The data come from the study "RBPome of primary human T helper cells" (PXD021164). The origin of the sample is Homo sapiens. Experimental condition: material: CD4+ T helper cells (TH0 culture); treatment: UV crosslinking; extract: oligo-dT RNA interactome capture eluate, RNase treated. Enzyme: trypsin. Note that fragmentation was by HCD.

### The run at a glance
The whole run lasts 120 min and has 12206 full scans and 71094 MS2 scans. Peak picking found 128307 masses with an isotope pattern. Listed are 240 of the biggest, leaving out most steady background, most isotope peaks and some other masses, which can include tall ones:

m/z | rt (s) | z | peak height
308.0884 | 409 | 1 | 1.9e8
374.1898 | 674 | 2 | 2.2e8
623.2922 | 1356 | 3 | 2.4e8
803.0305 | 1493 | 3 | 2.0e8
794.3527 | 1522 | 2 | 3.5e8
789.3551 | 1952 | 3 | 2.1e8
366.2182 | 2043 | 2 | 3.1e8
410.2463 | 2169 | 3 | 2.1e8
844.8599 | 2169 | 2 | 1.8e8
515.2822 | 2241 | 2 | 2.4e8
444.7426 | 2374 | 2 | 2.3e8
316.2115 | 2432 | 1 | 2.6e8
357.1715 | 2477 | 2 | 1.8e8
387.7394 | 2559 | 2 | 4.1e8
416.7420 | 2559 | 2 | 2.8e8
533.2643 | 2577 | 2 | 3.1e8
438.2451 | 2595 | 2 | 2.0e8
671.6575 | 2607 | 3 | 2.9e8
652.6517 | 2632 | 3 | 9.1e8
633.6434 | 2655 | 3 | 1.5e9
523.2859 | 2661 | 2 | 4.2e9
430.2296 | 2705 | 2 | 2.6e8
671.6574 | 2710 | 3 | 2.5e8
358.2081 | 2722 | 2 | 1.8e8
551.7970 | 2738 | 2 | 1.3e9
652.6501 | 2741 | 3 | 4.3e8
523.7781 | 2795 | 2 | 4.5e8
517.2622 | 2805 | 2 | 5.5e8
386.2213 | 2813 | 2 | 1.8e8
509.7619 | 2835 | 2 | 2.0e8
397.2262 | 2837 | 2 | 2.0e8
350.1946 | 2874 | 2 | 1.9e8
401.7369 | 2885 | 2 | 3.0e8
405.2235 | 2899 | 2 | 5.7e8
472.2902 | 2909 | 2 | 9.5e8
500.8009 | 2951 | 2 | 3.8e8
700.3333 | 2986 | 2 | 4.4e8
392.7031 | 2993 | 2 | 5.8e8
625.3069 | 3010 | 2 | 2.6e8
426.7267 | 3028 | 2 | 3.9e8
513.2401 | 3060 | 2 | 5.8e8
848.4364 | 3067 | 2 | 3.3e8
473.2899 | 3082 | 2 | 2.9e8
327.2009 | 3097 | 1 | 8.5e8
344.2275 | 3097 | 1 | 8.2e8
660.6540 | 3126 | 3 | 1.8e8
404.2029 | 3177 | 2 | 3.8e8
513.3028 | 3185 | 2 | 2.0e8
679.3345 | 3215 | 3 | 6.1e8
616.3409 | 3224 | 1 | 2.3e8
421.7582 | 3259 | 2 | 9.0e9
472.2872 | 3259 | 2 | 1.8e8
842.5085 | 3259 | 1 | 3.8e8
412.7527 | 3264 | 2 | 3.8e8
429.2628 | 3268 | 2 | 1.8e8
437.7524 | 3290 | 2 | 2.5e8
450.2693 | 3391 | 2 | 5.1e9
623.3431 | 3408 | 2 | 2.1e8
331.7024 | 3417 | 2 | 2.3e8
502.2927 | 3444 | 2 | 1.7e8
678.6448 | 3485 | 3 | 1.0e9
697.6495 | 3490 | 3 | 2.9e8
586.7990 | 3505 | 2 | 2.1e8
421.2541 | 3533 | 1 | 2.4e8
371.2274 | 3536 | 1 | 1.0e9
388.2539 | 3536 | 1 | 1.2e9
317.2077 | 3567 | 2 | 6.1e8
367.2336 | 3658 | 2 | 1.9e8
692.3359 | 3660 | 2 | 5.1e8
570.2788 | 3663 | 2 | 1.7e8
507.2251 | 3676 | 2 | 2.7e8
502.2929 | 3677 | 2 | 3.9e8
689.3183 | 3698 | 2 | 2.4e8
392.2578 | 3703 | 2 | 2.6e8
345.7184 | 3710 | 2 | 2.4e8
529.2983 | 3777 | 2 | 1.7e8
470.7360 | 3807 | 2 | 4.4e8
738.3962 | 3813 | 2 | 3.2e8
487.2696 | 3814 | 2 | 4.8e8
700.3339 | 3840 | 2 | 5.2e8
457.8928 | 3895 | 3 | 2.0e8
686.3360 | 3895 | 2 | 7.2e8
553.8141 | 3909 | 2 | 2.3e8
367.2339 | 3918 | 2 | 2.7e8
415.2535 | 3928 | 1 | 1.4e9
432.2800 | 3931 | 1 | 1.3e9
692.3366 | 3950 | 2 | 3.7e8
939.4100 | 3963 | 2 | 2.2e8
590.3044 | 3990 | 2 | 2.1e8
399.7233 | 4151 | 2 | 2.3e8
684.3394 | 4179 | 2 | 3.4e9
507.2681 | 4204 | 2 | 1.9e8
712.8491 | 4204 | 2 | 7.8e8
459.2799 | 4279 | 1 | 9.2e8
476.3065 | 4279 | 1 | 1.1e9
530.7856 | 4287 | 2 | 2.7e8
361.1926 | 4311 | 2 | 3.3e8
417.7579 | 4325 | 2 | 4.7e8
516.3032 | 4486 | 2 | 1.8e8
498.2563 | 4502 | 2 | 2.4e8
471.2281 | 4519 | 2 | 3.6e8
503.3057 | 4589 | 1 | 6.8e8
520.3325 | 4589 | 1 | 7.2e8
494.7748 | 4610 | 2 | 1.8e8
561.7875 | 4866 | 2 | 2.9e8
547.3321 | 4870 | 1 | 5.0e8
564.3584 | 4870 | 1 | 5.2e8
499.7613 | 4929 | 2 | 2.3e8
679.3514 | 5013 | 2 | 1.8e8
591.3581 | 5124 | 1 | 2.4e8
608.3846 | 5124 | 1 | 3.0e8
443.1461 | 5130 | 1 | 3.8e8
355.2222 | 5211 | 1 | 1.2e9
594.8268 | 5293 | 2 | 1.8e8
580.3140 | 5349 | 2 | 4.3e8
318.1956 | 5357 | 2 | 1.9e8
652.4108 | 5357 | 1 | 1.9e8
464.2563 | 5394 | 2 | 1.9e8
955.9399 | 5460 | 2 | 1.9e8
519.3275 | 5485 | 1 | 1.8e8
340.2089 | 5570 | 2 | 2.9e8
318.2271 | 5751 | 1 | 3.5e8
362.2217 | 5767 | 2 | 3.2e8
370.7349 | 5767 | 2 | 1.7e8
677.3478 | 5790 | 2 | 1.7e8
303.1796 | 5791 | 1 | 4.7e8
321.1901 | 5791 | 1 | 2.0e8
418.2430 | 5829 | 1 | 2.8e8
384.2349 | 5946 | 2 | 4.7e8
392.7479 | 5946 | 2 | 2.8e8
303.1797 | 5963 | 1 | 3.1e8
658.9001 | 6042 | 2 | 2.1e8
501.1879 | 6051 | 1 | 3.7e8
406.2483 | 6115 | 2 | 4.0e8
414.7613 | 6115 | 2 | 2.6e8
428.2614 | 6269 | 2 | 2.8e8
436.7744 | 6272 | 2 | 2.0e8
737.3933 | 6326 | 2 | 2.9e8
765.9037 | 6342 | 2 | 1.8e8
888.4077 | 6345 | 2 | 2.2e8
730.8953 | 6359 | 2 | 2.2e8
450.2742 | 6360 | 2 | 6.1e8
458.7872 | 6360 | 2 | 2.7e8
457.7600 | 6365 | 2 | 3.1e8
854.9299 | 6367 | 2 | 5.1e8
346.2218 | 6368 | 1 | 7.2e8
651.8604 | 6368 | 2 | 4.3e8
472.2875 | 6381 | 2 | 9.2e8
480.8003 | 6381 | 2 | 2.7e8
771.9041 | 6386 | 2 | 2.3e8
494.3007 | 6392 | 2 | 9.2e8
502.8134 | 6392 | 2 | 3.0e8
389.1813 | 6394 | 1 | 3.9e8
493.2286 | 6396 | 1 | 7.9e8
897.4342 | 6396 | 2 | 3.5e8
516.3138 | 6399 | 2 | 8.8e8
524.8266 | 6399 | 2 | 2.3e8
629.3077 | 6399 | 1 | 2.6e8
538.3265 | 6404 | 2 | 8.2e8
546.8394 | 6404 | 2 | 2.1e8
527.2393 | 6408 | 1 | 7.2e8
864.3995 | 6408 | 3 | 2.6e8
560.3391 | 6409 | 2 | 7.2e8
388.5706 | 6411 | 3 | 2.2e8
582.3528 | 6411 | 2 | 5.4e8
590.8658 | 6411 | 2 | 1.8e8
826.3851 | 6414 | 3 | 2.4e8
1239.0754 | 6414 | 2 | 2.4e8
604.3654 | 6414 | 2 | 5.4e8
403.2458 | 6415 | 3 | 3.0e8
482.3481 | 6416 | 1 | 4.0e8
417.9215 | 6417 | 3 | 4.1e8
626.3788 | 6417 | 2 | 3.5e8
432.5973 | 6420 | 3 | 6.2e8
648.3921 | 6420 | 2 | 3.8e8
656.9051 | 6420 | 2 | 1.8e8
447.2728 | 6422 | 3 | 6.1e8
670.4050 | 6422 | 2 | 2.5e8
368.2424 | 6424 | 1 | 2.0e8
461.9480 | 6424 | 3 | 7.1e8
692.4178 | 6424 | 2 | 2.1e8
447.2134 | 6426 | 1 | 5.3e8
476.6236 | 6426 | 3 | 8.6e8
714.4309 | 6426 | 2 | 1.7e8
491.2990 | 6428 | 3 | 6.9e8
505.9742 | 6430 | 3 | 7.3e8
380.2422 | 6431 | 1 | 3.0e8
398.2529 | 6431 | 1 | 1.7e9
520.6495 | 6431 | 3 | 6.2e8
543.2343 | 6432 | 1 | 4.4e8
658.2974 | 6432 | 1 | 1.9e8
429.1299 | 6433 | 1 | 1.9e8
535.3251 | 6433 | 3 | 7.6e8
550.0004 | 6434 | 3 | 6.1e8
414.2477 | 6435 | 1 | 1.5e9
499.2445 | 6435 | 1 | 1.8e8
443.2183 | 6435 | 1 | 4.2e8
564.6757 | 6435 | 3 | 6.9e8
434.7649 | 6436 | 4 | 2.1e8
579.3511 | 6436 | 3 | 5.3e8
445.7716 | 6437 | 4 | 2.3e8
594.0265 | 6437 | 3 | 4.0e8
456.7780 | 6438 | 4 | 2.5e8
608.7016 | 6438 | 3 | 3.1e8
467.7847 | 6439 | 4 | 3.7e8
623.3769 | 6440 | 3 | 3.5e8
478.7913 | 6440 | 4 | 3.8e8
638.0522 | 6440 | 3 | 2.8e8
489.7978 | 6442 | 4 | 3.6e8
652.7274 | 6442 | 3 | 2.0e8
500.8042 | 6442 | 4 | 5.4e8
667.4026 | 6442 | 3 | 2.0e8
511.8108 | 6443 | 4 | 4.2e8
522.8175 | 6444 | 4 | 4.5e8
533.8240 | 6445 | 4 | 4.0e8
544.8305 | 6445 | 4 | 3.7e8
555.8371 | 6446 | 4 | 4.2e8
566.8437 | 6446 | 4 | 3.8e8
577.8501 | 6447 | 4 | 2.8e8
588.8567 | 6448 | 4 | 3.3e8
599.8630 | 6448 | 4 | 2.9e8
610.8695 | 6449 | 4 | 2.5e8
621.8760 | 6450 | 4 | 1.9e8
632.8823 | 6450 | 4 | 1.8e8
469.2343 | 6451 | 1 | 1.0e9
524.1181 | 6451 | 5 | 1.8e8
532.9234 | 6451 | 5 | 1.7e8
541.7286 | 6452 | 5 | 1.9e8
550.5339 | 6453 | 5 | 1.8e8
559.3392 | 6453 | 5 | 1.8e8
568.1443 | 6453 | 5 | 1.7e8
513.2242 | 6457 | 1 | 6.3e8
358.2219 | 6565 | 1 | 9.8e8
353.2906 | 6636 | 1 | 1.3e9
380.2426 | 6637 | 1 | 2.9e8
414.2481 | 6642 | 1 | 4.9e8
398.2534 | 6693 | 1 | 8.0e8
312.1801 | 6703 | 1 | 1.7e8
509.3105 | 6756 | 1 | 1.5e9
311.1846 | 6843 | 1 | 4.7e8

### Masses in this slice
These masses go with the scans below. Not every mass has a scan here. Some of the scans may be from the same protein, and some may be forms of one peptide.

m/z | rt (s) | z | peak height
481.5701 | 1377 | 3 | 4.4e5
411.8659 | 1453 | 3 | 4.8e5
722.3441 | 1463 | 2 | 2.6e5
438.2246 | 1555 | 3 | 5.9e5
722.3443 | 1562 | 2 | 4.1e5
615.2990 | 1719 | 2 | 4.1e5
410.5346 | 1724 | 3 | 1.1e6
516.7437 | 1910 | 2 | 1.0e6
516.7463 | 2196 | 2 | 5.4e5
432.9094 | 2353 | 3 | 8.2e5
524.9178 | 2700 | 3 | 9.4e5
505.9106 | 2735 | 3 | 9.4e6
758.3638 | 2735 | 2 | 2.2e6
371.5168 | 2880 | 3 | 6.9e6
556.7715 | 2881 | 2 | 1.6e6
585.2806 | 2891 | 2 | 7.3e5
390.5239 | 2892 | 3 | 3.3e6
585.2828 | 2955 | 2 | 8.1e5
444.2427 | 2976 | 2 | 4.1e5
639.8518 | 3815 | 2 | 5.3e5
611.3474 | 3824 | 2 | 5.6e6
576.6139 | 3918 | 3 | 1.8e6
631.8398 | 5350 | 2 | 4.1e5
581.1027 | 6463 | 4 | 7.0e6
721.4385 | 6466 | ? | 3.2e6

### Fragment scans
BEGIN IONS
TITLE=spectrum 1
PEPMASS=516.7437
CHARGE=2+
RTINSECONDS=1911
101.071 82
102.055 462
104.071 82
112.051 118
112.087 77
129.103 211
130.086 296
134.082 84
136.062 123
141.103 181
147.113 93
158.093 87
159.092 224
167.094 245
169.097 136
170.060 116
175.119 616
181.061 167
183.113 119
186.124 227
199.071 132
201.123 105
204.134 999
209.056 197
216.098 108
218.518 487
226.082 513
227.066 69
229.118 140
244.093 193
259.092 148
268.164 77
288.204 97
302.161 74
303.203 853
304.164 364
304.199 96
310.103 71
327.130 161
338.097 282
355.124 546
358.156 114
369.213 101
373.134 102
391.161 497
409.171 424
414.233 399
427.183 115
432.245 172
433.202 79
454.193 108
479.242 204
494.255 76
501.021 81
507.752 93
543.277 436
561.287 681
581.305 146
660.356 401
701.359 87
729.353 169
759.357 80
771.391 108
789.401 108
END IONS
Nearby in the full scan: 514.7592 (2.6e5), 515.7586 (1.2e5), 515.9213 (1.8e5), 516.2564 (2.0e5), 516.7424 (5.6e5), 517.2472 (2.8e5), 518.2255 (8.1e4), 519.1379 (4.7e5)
Assigned peaks:
a1: 102.055
y1-H2O: 129.103
y1-NH3: 130.086
y1: 147.113
a2: 216.098
b2-H2O: 226.082
b2-NH3: 227.066
b2: 244.093
b3-H2O: 355.124
b3: 373.134
y3-H2O: 414.233
y3: 432.245
b4-H2O: 454.193
y4-H2O: 543.277
y4: 561.287
y5: 660.356
y6-H2O: 771.391
y6: 789.401
Call: ENEVEE(cam)VK (25%) / ENEVEEVK(cam) (15%)

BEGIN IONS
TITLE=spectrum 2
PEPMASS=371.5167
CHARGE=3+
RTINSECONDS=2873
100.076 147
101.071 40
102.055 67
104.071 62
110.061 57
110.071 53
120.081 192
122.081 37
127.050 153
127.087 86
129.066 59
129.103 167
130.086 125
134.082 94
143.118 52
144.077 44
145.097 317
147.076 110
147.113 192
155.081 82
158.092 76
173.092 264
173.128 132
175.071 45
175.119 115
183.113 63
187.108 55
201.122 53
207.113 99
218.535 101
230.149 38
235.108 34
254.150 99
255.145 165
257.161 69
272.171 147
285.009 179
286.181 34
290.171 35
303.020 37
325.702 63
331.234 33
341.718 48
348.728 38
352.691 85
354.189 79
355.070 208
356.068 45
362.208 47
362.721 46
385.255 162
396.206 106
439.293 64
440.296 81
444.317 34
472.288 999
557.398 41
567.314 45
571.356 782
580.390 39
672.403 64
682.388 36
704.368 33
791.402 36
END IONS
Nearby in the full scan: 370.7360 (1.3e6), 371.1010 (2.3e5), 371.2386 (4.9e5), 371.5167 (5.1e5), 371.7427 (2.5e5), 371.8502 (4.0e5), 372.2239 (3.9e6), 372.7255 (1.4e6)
Assigned peaks:
immonium H: 110.071
immonium F: 120.081
y1-H2O: 129.103
y1-NH3: 130.086
a2: 147.076
y1: 147.113
b2: 175.071
y6²⁺: 352.691
y7²⁺: 396.206
y5: 567.314
y6: 704.368
y7: 791.402
Call: SSFSHYSGLK (90%)

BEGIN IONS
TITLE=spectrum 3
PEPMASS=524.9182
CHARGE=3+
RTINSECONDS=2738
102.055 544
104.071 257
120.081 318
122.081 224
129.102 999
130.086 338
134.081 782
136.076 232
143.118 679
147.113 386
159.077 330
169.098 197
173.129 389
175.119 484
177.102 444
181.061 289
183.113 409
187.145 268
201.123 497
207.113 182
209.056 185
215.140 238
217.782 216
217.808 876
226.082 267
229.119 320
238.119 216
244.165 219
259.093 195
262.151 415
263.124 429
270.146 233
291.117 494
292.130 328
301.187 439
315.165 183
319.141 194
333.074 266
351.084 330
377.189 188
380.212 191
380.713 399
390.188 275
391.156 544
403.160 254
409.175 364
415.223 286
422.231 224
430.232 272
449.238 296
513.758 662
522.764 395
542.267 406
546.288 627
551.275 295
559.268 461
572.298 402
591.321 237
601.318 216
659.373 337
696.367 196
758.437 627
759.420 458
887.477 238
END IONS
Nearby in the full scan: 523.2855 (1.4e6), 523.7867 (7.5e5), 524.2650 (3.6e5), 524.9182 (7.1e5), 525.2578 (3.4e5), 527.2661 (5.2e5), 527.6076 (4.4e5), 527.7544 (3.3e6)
Assigned peaks:
a1: 102.055
y1-H2O: 129.102
y1-NH3: 130.086
y1: 147.113
b2-H2O: 226.082
y2: 244.165
y3: 301.187
y4: 430.232
y8-H2O²⁺: 449.238
y9-H2O²⁺: 513.758
y9²⁺: 522.764
y5: 559.268
y10²⁺: 572.298
Call: ENE(cam)VEEVKEEGPK (45%) / (cam)-ENEVEEVKEEGPK (10%) / E(cam)NEVEEVKEEGPK (5%) / ENEVEE(cam)VKEEGPK (5%)

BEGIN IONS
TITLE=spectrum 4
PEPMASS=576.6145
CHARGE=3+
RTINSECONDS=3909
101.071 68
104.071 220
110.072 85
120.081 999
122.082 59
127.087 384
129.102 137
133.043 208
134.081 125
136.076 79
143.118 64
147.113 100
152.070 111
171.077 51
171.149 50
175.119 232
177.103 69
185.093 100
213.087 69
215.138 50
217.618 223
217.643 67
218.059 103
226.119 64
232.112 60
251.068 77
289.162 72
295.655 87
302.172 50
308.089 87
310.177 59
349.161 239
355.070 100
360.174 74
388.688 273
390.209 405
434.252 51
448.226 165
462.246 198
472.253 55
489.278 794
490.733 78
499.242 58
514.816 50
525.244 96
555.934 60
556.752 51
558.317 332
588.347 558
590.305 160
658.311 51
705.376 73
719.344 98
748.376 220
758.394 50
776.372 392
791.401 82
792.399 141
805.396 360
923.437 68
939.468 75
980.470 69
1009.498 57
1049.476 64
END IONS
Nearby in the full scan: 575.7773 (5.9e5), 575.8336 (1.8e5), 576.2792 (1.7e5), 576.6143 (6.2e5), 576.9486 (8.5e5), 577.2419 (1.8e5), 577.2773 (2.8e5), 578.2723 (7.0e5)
Assigned peaks:
immonium Q: 101.071
immonium H: 110.072
immonium F: 120.081
a2: 127.087
immonium C(cam): 133.043
y1: 175.119
GC(cam) internal: 218.059
y2: 289.162
b5²⁺: 295.655
b3: 349.161
b6²⁺: 360.174
b7²⁺: 388.688
y3: 390.209
a4: 434.252
b4: 462.246
y4-NH3: 472.253
y4: 489.278
b9²⁺: 490.733
y5: 588.347
b5: 590.305
b6: 719.344
y6: 748.376
b7: 776.372
y7: 805.396
b8: 923.437
y9: 1009.498
Call: PGH(cam)LQEGFGC(cam)VVTNR (55%) / (cam)-PGHLQEGFGC(cam)VVTNR (20%)

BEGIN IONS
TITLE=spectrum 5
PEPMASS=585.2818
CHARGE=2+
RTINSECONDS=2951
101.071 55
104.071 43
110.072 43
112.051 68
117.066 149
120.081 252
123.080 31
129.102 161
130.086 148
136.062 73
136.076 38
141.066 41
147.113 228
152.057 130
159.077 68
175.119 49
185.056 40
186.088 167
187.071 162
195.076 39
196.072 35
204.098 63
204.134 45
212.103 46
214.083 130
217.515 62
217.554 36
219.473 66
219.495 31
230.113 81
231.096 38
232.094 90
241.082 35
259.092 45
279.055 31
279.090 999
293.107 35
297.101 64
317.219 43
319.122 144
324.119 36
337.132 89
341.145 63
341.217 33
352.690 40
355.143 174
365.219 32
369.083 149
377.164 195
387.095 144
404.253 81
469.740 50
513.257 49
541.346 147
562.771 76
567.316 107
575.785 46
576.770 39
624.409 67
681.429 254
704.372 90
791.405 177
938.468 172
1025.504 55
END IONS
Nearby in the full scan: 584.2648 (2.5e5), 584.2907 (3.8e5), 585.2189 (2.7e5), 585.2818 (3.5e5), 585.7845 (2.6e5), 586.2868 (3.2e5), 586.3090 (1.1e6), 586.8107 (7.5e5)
Compared with scan 2, the neutral mass is about 57.02 Da heavier. The peaks in common include scan 2's y1, y5, y6, y6²⁺ and y7. Shifted by that mass: that scan's b2 to 232.094.
Assigned peaks:
immonium H: 110.072
a1: 117.066
immonium F: 120.081
y1-H2O: 129.102
y1-NH3: 130.086
immonium Y: 136.076
y1: 147.113
a2: 204.098
b2-H2O: 214.083
b2: 232.094
y3: 317.219
y6²⁺: 352.690
y4: 404.253
y8²⁺: 469.740
y9²⁺: 513.257
y5: 567.316
precursor-NH3²⁺: 576.770
y6: 704.372
y7: 791.405
y8: 938.468
y9: 1025.504
Call: (cam)-SSFSHYSGLK (85%)

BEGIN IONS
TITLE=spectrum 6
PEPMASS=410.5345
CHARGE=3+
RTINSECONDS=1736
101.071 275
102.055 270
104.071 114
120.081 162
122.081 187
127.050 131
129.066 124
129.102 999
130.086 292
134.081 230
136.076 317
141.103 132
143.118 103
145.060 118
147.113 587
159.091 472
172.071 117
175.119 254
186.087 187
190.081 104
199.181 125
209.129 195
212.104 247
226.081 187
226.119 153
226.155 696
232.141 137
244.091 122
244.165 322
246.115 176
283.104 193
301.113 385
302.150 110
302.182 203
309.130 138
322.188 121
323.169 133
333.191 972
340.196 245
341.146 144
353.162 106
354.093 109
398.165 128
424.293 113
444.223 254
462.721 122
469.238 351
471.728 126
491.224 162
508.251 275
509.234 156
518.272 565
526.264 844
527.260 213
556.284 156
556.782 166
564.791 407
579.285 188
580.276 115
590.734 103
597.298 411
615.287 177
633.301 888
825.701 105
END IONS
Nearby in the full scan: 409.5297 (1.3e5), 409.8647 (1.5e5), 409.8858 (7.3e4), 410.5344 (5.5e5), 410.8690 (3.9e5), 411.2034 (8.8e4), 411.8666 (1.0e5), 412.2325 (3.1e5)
Assigned peaks:
immonium Q: 101.071
immonium E: 102.055
GA internal: 129.066
y1-H2O: 129.102
y1-NH3: 130.086
y1: 147.113
immonium W: 159.091
GQ internal: 186.087
b2-NH3: 209.129
PN internal: 212.104
NE-H2O internal: 226.081
b4-H2O²⁺: 226.119
b2: 226.155
NE internal: 244.091
NEG-H2O internal: 283.104
NEG internal: 301.113
b3-H2O: 322.188
b3-NH3: 323.169
y2: 333.191
b3: 340.196
PNE internal: 341.146
PNEG internal: 398.165
y3-NH3: 444.223
b4: 469.238
b5-H2O: 508.251
b5-NH3: 509.234
y4: 518.272
b5: 526.264
b6-H2O: 579.285
b6-NH3: 580.276
b6: 597.298
y5-H2O: 615.287
y5: 633.301
Call: KPNEGADGQWK (99%)

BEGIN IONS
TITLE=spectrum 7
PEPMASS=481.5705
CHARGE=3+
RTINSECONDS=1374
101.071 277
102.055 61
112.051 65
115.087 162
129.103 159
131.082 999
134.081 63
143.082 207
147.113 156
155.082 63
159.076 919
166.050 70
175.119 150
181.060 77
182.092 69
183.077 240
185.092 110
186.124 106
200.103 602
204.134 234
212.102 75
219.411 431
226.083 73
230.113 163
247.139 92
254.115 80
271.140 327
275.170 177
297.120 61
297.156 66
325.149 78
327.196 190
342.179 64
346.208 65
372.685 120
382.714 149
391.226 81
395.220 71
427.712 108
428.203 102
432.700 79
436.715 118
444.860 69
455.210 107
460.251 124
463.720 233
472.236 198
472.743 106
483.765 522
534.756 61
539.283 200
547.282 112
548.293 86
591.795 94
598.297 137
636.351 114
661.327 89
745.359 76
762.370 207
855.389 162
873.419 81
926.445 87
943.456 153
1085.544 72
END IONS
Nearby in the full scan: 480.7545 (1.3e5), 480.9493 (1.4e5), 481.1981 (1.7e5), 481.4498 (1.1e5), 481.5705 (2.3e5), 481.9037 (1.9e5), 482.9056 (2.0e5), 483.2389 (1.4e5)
Assigned peaks:
immonium Q: 101.071
AA-CO internal: 115.087
y1-H2O: 129.103
a2: 131.082
AA internal: 143.082
y1: 147.113
b2: 159.076
y2-H2O: 186.124
AQ internal: 200.103
y2: 204.134
b3-H2O: 212.102
b3: 230.113
AAQ internal: 271.140
y3: 275.170
AAQA internal: 342.179
y4: 346.208
y8²⁺: 372.685
y9-H2O²⁺: 427.712
y9-NH3²⁺: 428.203
y9²⁺: 436.715
y5: 460.251
y10-NH3²⁺: 463.720
y10²⁺: 472.236
y12-NH3²⁺: 534.756
y6: 547.282
y13-H2O²⁺: 598.297
y7: 661.327
y9-NH3: 855.389
y10: 943.456
y12: 1085.544
Call: SAAQAAAQT(-h2o)NSNAAGK (55%)

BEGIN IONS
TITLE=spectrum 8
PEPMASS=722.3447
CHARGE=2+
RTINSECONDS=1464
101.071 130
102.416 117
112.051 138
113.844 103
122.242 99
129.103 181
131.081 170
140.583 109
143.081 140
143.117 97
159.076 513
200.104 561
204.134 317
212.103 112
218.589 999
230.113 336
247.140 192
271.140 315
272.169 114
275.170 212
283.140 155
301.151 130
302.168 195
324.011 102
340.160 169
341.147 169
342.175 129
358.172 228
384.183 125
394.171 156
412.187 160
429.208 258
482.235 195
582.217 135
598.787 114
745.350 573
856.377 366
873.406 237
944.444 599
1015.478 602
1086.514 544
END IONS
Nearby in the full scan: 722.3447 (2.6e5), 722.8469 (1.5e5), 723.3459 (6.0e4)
Assigned peaks:
immonium Q: 101.071
y1-H2O: 129.103
a2: 131.081
AA internal: 143.081
b2: 159.076
AQ internal: 200.104
y2: 204.134
b3-H2O: 212.103
b3: 230.113
AAQ internal: 271.140
y3: 275.170
AQT-H2O internal: 283.140
AQT internal: 301.151
b4-H2O: 340.160
b4-NH3: 341.147
AAQA internal: 342.175
b4: 358.172
b5: 429.208
b6-H2O: 482.235
y13-H2O²⁺: 598.787
y8: 745.350
y9-NH3: 856.377
y9: 873.406
y10: 944.444
y11: 1015.478
y12: 1086.514
Call: SAAQAAAQTN(-nh3)SNAAGK (35%) / SAAQAAAQTNSN(-nh3)AAGK (35%)

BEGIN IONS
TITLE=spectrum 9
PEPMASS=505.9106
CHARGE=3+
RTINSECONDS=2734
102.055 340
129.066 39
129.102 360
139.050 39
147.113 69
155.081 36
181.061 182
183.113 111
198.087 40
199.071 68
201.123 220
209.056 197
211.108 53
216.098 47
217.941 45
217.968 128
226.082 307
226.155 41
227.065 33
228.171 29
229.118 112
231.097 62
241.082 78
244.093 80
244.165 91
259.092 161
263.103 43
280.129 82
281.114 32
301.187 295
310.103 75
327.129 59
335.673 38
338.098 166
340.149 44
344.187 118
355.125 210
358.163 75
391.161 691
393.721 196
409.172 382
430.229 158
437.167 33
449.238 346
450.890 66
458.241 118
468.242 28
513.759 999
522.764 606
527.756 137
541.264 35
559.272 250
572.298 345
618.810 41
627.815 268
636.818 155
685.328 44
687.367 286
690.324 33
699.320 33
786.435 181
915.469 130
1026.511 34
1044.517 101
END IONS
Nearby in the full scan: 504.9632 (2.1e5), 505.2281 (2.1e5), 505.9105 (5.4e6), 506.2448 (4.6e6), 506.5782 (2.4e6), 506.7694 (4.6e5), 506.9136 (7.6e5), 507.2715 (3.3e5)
Assigned peaks:
a1: 102.055
y1-H2O: 129.102
y1: 147.113
GP internal: 155.081
EV-CO internal: 201.123
EV-H2O internal: 211.108
a2: 216.098
b2-H2O: 226.082
y2-H2O: 226.155
b2-NH3: 227.065
VK internal: 228.171
EV internal: 229.118
EE-CO internal: 231.097
EE-H2O internal: 241.082
b2: 244.093
y2: 244.165
EE internal: 259.092
y3: 301.187
y6-NH3²⁺: 335.673
EVE-H2O internal: 340.149
y6²⁺: 344.187
b3-H2O: 355.125
EVE internal: 358.163
y7²⁺: 393.721
y4: 430.229
y8-H2O²⁺: 449.238
y8²⁺: 458.241
y9-H2O²⁺: 513.759
y9²⁺: 522.764
y5-H2O: 541.264
y5: 559.272
y10²⁺: 572.298
y11-H2O²⁺: 627.815
y11²⁺: 636.818
y12-NH3²⁺: 685.328
y6: 687.367
y7: 786.435
y8: 915.469
y9-H2O: 1026.511
y9: 1044.517
Call: ENEVEEVKEEGPK (99%)

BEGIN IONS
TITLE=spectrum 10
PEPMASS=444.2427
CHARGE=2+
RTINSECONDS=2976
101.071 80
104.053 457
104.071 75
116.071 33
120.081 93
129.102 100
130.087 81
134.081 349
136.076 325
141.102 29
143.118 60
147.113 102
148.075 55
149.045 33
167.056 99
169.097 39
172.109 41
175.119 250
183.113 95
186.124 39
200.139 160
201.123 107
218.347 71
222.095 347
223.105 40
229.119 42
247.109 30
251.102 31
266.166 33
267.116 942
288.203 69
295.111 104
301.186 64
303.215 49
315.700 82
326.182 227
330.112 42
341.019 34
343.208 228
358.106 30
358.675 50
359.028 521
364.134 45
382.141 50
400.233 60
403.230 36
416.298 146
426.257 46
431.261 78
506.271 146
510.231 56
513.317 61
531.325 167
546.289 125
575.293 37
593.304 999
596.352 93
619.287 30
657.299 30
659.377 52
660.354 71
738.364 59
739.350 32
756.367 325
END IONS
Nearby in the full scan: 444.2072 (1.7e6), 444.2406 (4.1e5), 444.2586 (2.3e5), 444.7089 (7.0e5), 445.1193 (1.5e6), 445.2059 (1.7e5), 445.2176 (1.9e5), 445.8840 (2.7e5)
Assigned peaks:
a1: 101.071
immonium M: 104.053
y1: 175.119
a2: 200.139
y4: 400.233
y5: 513.317
y6-CH4SO: 596.352
y6: 660.354
Call: (cam)-AVM(ox)LPGAR (25%) / (cam)-AVM(ox)LGPAR (10%)

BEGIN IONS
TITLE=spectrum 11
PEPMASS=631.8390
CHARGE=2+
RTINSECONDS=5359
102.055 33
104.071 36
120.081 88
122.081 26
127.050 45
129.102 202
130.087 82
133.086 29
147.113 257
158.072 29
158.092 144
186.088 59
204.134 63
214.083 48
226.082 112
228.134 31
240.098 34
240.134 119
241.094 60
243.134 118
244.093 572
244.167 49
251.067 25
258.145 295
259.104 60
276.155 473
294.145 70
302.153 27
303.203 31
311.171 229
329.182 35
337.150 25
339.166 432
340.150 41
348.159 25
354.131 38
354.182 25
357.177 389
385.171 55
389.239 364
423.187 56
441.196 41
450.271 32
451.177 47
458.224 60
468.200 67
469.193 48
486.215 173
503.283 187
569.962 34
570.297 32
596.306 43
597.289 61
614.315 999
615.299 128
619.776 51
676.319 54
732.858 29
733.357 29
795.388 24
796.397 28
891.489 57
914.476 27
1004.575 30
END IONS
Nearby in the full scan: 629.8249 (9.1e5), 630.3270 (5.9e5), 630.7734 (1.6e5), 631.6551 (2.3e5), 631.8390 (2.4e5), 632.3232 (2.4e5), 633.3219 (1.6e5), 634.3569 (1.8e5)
Assigned peaks:
immonium F: 120.081
y1-H2O: 129.102
y1-NH3: 130.087
y1: 147.113
y2: 204.134
b2-H2O: 241.094
b2: 259.104
y3: 303.203
y4: 450.271
y9: 891.489
y10: 1004.575
Call: (cam)-NSLGGDVLFVGK (35%)

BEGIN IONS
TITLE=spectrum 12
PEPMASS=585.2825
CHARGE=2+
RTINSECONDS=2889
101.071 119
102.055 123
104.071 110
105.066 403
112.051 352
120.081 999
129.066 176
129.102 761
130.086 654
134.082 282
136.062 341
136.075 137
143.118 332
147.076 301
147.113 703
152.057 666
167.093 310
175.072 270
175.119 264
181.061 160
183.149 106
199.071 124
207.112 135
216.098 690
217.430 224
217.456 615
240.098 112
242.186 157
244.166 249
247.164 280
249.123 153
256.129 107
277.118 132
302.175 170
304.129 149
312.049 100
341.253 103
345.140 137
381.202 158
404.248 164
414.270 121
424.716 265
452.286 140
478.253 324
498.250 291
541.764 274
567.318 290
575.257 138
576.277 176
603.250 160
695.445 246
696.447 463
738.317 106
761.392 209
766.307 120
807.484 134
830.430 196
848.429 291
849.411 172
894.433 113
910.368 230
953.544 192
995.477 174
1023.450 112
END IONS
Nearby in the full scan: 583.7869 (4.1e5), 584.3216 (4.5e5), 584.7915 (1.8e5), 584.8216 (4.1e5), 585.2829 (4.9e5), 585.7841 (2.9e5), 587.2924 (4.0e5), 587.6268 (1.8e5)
Same precursor as scan 5. A modification may sit on another residue here, which would move the fragments between the two sites. Shared peaks include that scan's y1, y4 and y5.
Assigned peaks:
immonium F: 120.081
y1-H2O: 129.102
y1-NH3: 130.086
immonium Y: 136.075
a2: 147.076
y1: 147.113
b2: 175.072
y2-H2O: 242.186
b3-H2O: 304.129
y6²⁺: 381.202
y4: 404.248
y7²⁺: 424.716
y8²⁺: 498.250
y9²⁺: 541.764
y5: 567.318
a5: 575.257
precursor-H2O²⁺: 576.277
b5: 603.250
a6: 738.317
y6: 761.392
b6: 766.307
y7: 848.429
b8: 910.368
y8: 995.477
b9: 1023.450
Call: SSFSH(cam)YSGLK (90%)

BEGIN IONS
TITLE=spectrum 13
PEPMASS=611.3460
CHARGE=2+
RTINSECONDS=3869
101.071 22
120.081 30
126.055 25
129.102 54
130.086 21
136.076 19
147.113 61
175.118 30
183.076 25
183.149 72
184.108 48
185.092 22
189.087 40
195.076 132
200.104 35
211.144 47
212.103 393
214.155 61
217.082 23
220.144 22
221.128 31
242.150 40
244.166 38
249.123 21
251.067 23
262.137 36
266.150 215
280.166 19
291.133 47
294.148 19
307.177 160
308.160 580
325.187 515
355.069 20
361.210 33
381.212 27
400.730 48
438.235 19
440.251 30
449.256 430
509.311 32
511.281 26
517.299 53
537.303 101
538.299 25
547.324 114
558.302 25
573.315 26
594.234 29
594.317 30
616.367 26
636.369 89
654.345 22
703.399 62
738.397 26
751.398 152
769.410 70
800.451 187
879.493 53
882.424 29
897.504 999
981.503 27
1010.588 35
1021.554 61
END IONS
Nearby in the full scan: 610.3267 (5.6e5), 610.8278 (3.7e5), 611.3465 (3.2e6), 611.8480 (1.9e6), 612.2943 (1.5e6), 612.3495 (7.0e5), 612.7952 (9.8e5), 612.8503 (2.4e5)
Assigned peaks:
y1-H2O: 129.102
y1-NH3: 130.086
y1: 147.113
PL-CO internal: 183.149
a2: 184.108
PS internal: 185.092
b2-NH3: 195.076
PL internal: 211.144
b2: 212.103
y2: 262.137
b3-H2O: 307.177
b3-NH3: 308.160
b3: 325.187
y3: 361.210
PPSV internal: 381.212
y8²⁺: 400.730
PPSVG internal: 438.235
y9-H2O²⁺: 440.251
y9²⁺: 449.256
y5: 517.299
PPSVGV internal: 537.303
y6: 616.367
y7: 703.399
y8: 800.451
y9-H2O: 879.493
y9: 897.504
y10: 1010.588
Call: NPLPPSVGVVDK (99%)

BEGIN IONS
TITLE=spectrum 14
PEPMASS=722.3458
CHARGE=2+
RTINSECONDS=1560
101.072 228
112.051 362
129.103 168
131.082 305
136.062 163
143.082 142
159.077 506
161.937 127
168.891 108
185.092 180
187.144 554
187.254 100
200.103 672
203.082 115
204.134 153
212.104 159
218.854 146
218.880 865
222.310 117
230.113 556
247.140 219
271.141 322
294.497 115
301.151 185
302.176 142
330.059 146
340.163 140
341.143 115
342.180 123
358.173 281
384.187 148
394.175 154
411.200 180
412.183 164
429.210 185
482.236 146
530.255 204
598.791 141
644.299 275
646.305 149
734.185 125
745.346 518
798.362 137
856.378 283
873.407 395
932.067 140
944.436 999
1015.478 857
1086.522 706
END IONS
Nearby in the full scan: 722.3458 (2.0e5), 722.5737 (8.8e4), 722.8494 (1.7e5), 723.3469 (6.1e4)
Assigned peaks:
immonium Q: 101.072
y1-H2O: 129.103
a2: 131.082
AA internal: 143.082
b2: 159.077
AQ internal: 200.103
y2: 204.134
b3-H2O: 212.104
b3: 230.113
AAQ internal: 271.141
AQT internal: 301.151
b4-H2O: 340.163
b4-NH3: 341.143
AAQA internal: 342.180
b4: 358.173
b5-H2O: 411.200
b5-NH3: 412.183
b5: 429.210
b6-H2O: 482.236
y6: 530.255
y13-H2O²⁺: 598.791
y7: 644.299
y8: 745.346
y9-NH3: 856.378
y9: 873.407
y10: 944.436
y11: 1015.478
y12: 1086.522
Call: SAAQAAAQTNSN(-nh3)AAGK (65%) / SAAQAAAQTN(-nh3)SNAAGK (5%)

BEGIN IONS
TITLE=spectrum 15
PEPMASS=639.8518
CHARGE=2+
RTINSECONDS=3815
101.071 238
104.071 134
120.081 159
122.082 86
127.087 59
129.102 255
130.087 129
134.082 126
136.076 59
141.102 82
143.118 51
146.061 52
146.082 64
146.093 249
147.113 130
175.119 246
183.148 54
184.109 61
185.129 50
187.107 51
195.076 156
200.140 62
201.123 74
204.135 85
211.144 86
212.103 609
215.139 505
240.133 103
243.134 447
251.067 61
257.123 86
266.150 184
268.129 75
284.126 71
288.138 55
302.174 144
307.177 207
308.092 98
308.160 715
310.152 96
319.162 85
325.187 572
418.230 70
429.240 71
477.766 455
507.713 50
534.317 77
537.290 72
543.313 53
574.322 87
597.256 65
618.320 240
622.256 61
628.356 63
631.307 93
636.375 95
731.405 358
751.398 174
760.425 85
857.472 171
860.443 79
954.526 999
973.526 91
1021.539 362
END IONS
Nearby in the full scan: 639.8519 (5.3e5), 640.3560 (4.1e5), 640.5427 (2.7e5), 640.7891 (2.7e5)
Assigned peaks:
y1-H2O: 129.102
y1-NH3: 130.087
y1: 147.113
PL-CO internal: 183.148
a2: 184.109
SV internal: 187.107
b2-NH3: 195.076
PL internal: 211.144
b2: 212.103
b3-H2O: 307.177
b3-NH3: 308.160
y2: 319.162
b3: 325.187
y3: 418.230
y8²⁺: 429.240
y9²⁺: 477.766
y5: 574.322
y7: 760.425
y8: 857.472
y9: 954.526
Call: NPLPPSVGVVD(cam)K (40%)

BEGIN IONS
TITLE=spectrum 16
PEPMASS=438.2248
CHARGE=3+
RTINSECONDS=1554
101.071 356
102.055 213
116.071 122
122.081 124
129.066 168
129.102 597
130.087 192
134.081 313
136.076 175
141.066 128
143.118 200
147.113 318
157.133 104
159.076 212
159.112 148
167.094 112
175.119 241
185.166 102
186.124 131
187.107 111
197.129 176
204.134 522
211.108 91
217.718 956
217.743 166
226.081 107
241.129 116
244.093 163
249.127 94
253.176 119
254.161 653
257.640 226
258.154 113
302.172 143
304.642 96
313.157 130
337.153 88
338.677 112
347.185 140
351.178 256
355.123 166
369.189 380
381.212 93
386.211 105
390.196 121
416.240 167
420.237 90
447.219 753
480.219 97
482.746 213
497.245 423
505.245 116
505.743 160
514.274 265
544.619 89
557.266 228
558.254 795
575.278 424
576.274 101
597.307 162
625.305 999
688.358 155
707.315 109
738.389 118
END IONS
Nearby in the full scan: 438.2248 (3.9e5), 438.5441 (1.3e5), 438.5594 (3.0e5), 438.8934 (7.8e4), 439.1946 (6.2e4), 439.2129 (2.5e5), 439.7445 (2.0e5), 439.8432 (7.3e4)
Assigned peaks:
immonium Q: 101.071
y1-H2O: 129.102
y1-NH3: 130.087
y1: 147.113
y2-H2O: 186.124
y2-NH3: 187.107
y2: 204.134
DQ internal: 244.093
b4²⁺: 249.127
b2: 254.161
b5-NH3²⁺: 304.642
b5²⁺: 313.157
b3-H2O: 351.178
b3: 369.189
y3: 390.196
y4: 447.219
b4-NH3: 480.219
b4: 497.245
y5-H2O: 557.266
y5-NH3: 558.254
y5: 575.278
a5: 597.307
b5: 625.305
y6: 688.358
b6: 738.389
Call: RPDQQLQGE(cam)GK (75%)

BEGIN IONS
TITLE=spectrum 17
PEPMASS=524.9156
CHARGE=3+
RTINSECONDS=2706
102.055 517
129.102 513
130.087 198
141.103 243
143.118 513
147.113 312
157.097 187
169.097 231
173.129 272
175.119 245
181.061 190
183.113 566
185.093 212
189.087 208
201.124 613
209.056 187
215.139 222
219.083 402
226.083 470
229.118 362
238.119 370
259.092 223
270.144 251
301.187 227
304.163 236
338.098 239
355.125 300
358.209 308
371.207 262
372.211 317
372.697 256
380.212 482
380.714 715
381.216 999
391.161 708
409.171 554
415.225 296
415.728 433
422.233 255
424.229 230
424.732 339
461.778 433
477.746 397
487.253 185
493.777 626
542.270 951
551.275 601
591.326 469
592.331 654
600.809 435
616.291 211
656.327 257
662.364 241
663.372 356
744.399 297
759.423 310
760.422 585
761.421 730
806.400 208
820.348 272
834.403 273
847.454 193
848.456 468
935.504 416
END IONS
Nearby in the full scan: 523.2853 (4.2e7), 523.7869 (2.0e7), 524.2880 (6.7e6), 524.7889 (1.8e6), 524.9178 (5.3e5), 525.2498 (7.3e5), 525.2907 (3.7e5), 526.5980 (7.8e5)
Assigned peaks:
a1: 102.055
y1-H2O: 129.102
y1-NH3: 130.087
y1: 147.113
b2-H2O: 226.083
y3: 301.187
b3-H2O: 355.125
y6²⁺: 372.697
y7²⁺: 422.233
y8-H2O²⁺: 477.746
y4: 487.253
y9-H2O²⁺: 542.270
y9²⁺: 551.275
y10²⁺: 600.809
y5: 616.291
y11-H2O²⁺: 656.327
Call: ENEVEEVKEE(cam)GPK (45%)

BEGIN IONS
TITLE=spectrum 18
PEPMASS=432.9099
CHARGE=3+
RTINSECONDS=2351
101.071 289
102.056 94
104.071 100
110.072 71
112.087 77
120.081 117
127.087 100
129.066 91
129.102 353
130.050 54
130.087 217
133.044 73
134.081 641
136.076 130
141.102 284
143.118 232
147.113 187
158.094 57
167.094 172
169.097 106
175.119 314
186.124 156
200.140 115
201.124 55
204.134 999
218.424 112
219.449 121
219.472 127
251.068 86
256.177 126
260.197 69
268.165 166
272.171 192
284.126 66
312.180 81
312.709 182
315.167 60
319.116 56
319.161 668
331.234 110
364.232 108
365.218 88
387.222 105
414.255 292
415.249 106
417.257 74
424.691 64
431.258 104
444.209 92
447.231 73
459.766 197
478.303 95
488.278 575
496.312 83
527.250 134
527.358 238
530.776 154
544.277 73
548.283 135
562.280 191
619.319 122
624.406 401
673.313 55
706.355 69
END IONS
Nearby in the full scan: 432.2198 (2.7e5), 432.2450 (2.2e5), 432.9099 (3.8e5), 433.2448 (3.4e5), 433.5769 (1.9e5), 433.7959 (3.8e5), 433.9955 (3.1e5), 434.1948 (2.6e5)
Assigned peaks:
immonium Q: 101.071
immonium E: 102.056
y1-H2O: 129.102
y1-NH3: 130.087
y1: 147.113
b1: 186.124
y2: 260.197
y6²⁺: 312.709
b2: 315.167
y3: 331.234
b3: 444.209
b4-H2O: 527.250
y5: 527.358
y6: 624.406
b5: 673.313
Call: (cam)-KEETQPPVALK (55%) / K(cam)EETQPPVALK (15%)

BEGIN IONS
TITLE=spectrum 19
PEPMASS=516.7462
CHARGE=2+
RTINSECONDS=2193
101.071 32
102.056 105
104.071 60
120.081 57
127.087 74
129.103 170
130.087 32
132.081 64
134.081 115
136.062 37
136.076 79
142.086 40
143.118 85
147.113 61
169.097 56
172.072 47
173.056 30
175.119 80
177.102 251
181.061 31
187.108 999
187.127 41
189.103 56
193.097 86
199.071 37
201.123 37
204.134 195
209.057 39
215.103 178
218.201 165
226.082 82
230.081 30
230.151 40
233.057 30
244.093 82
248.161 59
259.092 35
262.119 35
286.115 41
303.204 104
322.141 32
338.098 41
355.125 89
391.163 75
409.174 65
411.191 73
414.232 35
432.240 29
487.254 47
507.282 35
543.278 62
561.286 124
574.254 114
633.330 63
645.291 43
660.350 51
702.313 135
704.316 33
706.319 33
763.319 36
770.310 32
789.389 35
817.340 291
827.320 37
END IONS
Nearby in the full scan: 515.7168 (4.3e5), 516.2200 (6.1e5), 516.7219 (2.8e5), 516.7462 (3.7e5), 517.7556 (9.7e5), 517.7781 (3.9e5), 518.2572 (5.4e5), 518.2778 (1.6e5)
Assigned peaks:
a1: 102.056
y1-H2O: 129.103
y1-NH3: 130.087
y1: 147.113
b2-H2O: 226.082
b2: 244.093
b3-H2O: 355.125
y3-H2O: 414.232
y3: 432.240
y4-H2O: 543.278
y4: 561.286
y5: 660.350
y6: 789.389
Call: ENEVEE(cam)VK (30%)

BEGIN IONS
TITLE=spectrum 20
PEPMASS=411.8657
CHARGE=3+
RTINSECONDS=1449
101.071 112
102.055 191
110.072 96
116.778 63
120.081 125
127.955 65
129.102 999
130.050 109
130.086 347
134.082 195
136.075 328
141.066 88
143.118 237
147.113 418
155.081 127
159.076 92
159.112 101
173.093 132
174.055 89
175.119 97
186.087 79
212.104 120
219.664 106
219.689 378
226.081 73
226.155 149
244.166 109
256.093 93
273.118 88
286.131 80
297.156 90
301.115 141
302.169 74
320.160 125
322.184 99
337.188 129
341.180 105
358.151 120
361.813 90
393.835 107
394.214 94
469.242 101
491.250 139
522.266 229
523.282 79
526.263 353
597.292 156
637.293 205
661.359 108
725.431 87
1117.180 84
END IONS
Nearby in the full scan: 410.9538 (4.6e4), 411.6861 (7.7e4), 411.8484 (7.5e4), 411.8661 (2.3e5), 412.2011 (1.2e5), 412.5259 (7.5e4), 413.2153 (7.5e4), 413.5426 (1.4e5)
Compared with scan 6, this peptide measures about 3.99 Da heavier. The peaks in common include scan 6's b2, b4, b5, b6 and y1. Shifted by that mass: that scan's y2 to 337.188, y4 to 522.266, y5 to 637.293.
Assigned peaks:
immonium Q: 101.071
immonium E: 102.055
y1-H2O: 129.102
y1-NH3: 130.086
y1: 147.113
b2: 226.155
NEG internal: 301.115
y2-NH3: 320.160
b3-H2O: 322.184
y2: 337.188
b4: 469.242
y4: 522.266
b5: 526.263
b6: 597.292
y5: 637.293
Call: KPNEGADGQW(kyn)K (90%)

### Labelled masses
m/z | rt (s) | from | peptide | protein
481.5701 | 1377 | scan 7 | SAAQAAAQT(-h2o)NSNAAGK (uncertain) | SERBP1, if the peptide is right
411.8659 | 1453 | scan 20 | KPNEGADGQW(kyn)K | SERBP1
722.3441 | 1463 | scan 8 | SAAQAAAQTN(-nh3)SNAAGK (only a guess) | SERBP1, if the peptide is right
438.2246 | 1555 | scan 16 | RPDQQLQGE(cam)GK (uncertain) | SERBP1, if the peptide is right
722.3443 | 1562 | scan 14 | SAAQAAAQTNSN(-nh3)AAGK (uncertain) | SERBP1, if the peptide is right
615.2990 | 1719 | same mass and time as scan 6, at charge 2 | KPNEGADGQWK | SERBP1
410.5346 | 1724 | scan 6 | KPNEGADGQWK | SERBP1
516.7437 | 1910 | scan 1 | ENEVEE(cam)VK (only a guess) | SERBP1, if the peptide is right
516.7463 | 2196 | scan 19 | ENEVEE(cam)VK (only a guess) | SERBP1, if the peptide is right
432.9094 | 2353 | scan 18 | (cam)-KEETQPPVALK (uncertain) | SERBP1, if the peptide is right
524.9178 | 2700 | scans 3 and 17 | ENEVEEVKEE(cam)GPK (only a guess) | SERBP1, if the peptide is right
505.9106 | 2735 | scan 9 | ENEVEEVKEEGPK | SERBP1
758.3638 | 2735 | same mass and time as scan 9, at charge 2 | ENEVEEVKEEGPK | SERBP1
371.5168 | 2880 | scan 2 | SSFSHYSGLK | SERBP1
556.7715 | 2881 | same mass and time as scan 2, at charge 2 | SSFSHYSGLK | SERBP1
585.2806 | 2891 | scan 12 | SSFSH(cam)YSGLK | SERBP1
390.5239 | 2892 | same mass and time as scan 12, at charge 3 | SSFSH(cam)YSGLK | SERBP1
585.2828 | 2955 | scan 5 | (cam)-SSFSHYSGLK | SERBP1
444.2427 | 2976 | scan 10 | (cam)-AVM(ox)LPGAR (only a guess) | XRN2, if the peptide is right
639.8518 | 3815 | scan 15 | NPLPPSVGVVD(cam)K (only a guess) | SERBP1, if the peptide is right
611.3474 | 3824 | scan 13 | NPLPPSVGVVDK | SERBP1
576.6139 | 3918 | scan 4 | PGH(cam)LQEGFGC(cam)VVTNR (uncertain) | SERBP1, if the peptide is right
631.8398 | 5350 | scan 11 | (cam)-NSLGGDVLFVGK (only a guess) | XRN2, if the peptide is right
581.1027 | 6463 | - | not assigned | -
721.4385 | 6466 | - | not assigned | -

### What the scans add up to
- Scans 2, 5, 6, 9, 12, 13 and 20: 4 peptides of SERPINE1 mRNA-binding protein 1 (SERBP1, Q8NC51). These scans cover residues 80-91, 202-211, 274-286 and 310-320 of its 408 residues. Scans 1, 3, 4, 7, 8, 14, 15, 16, 17, 18 and 19 may belong here too.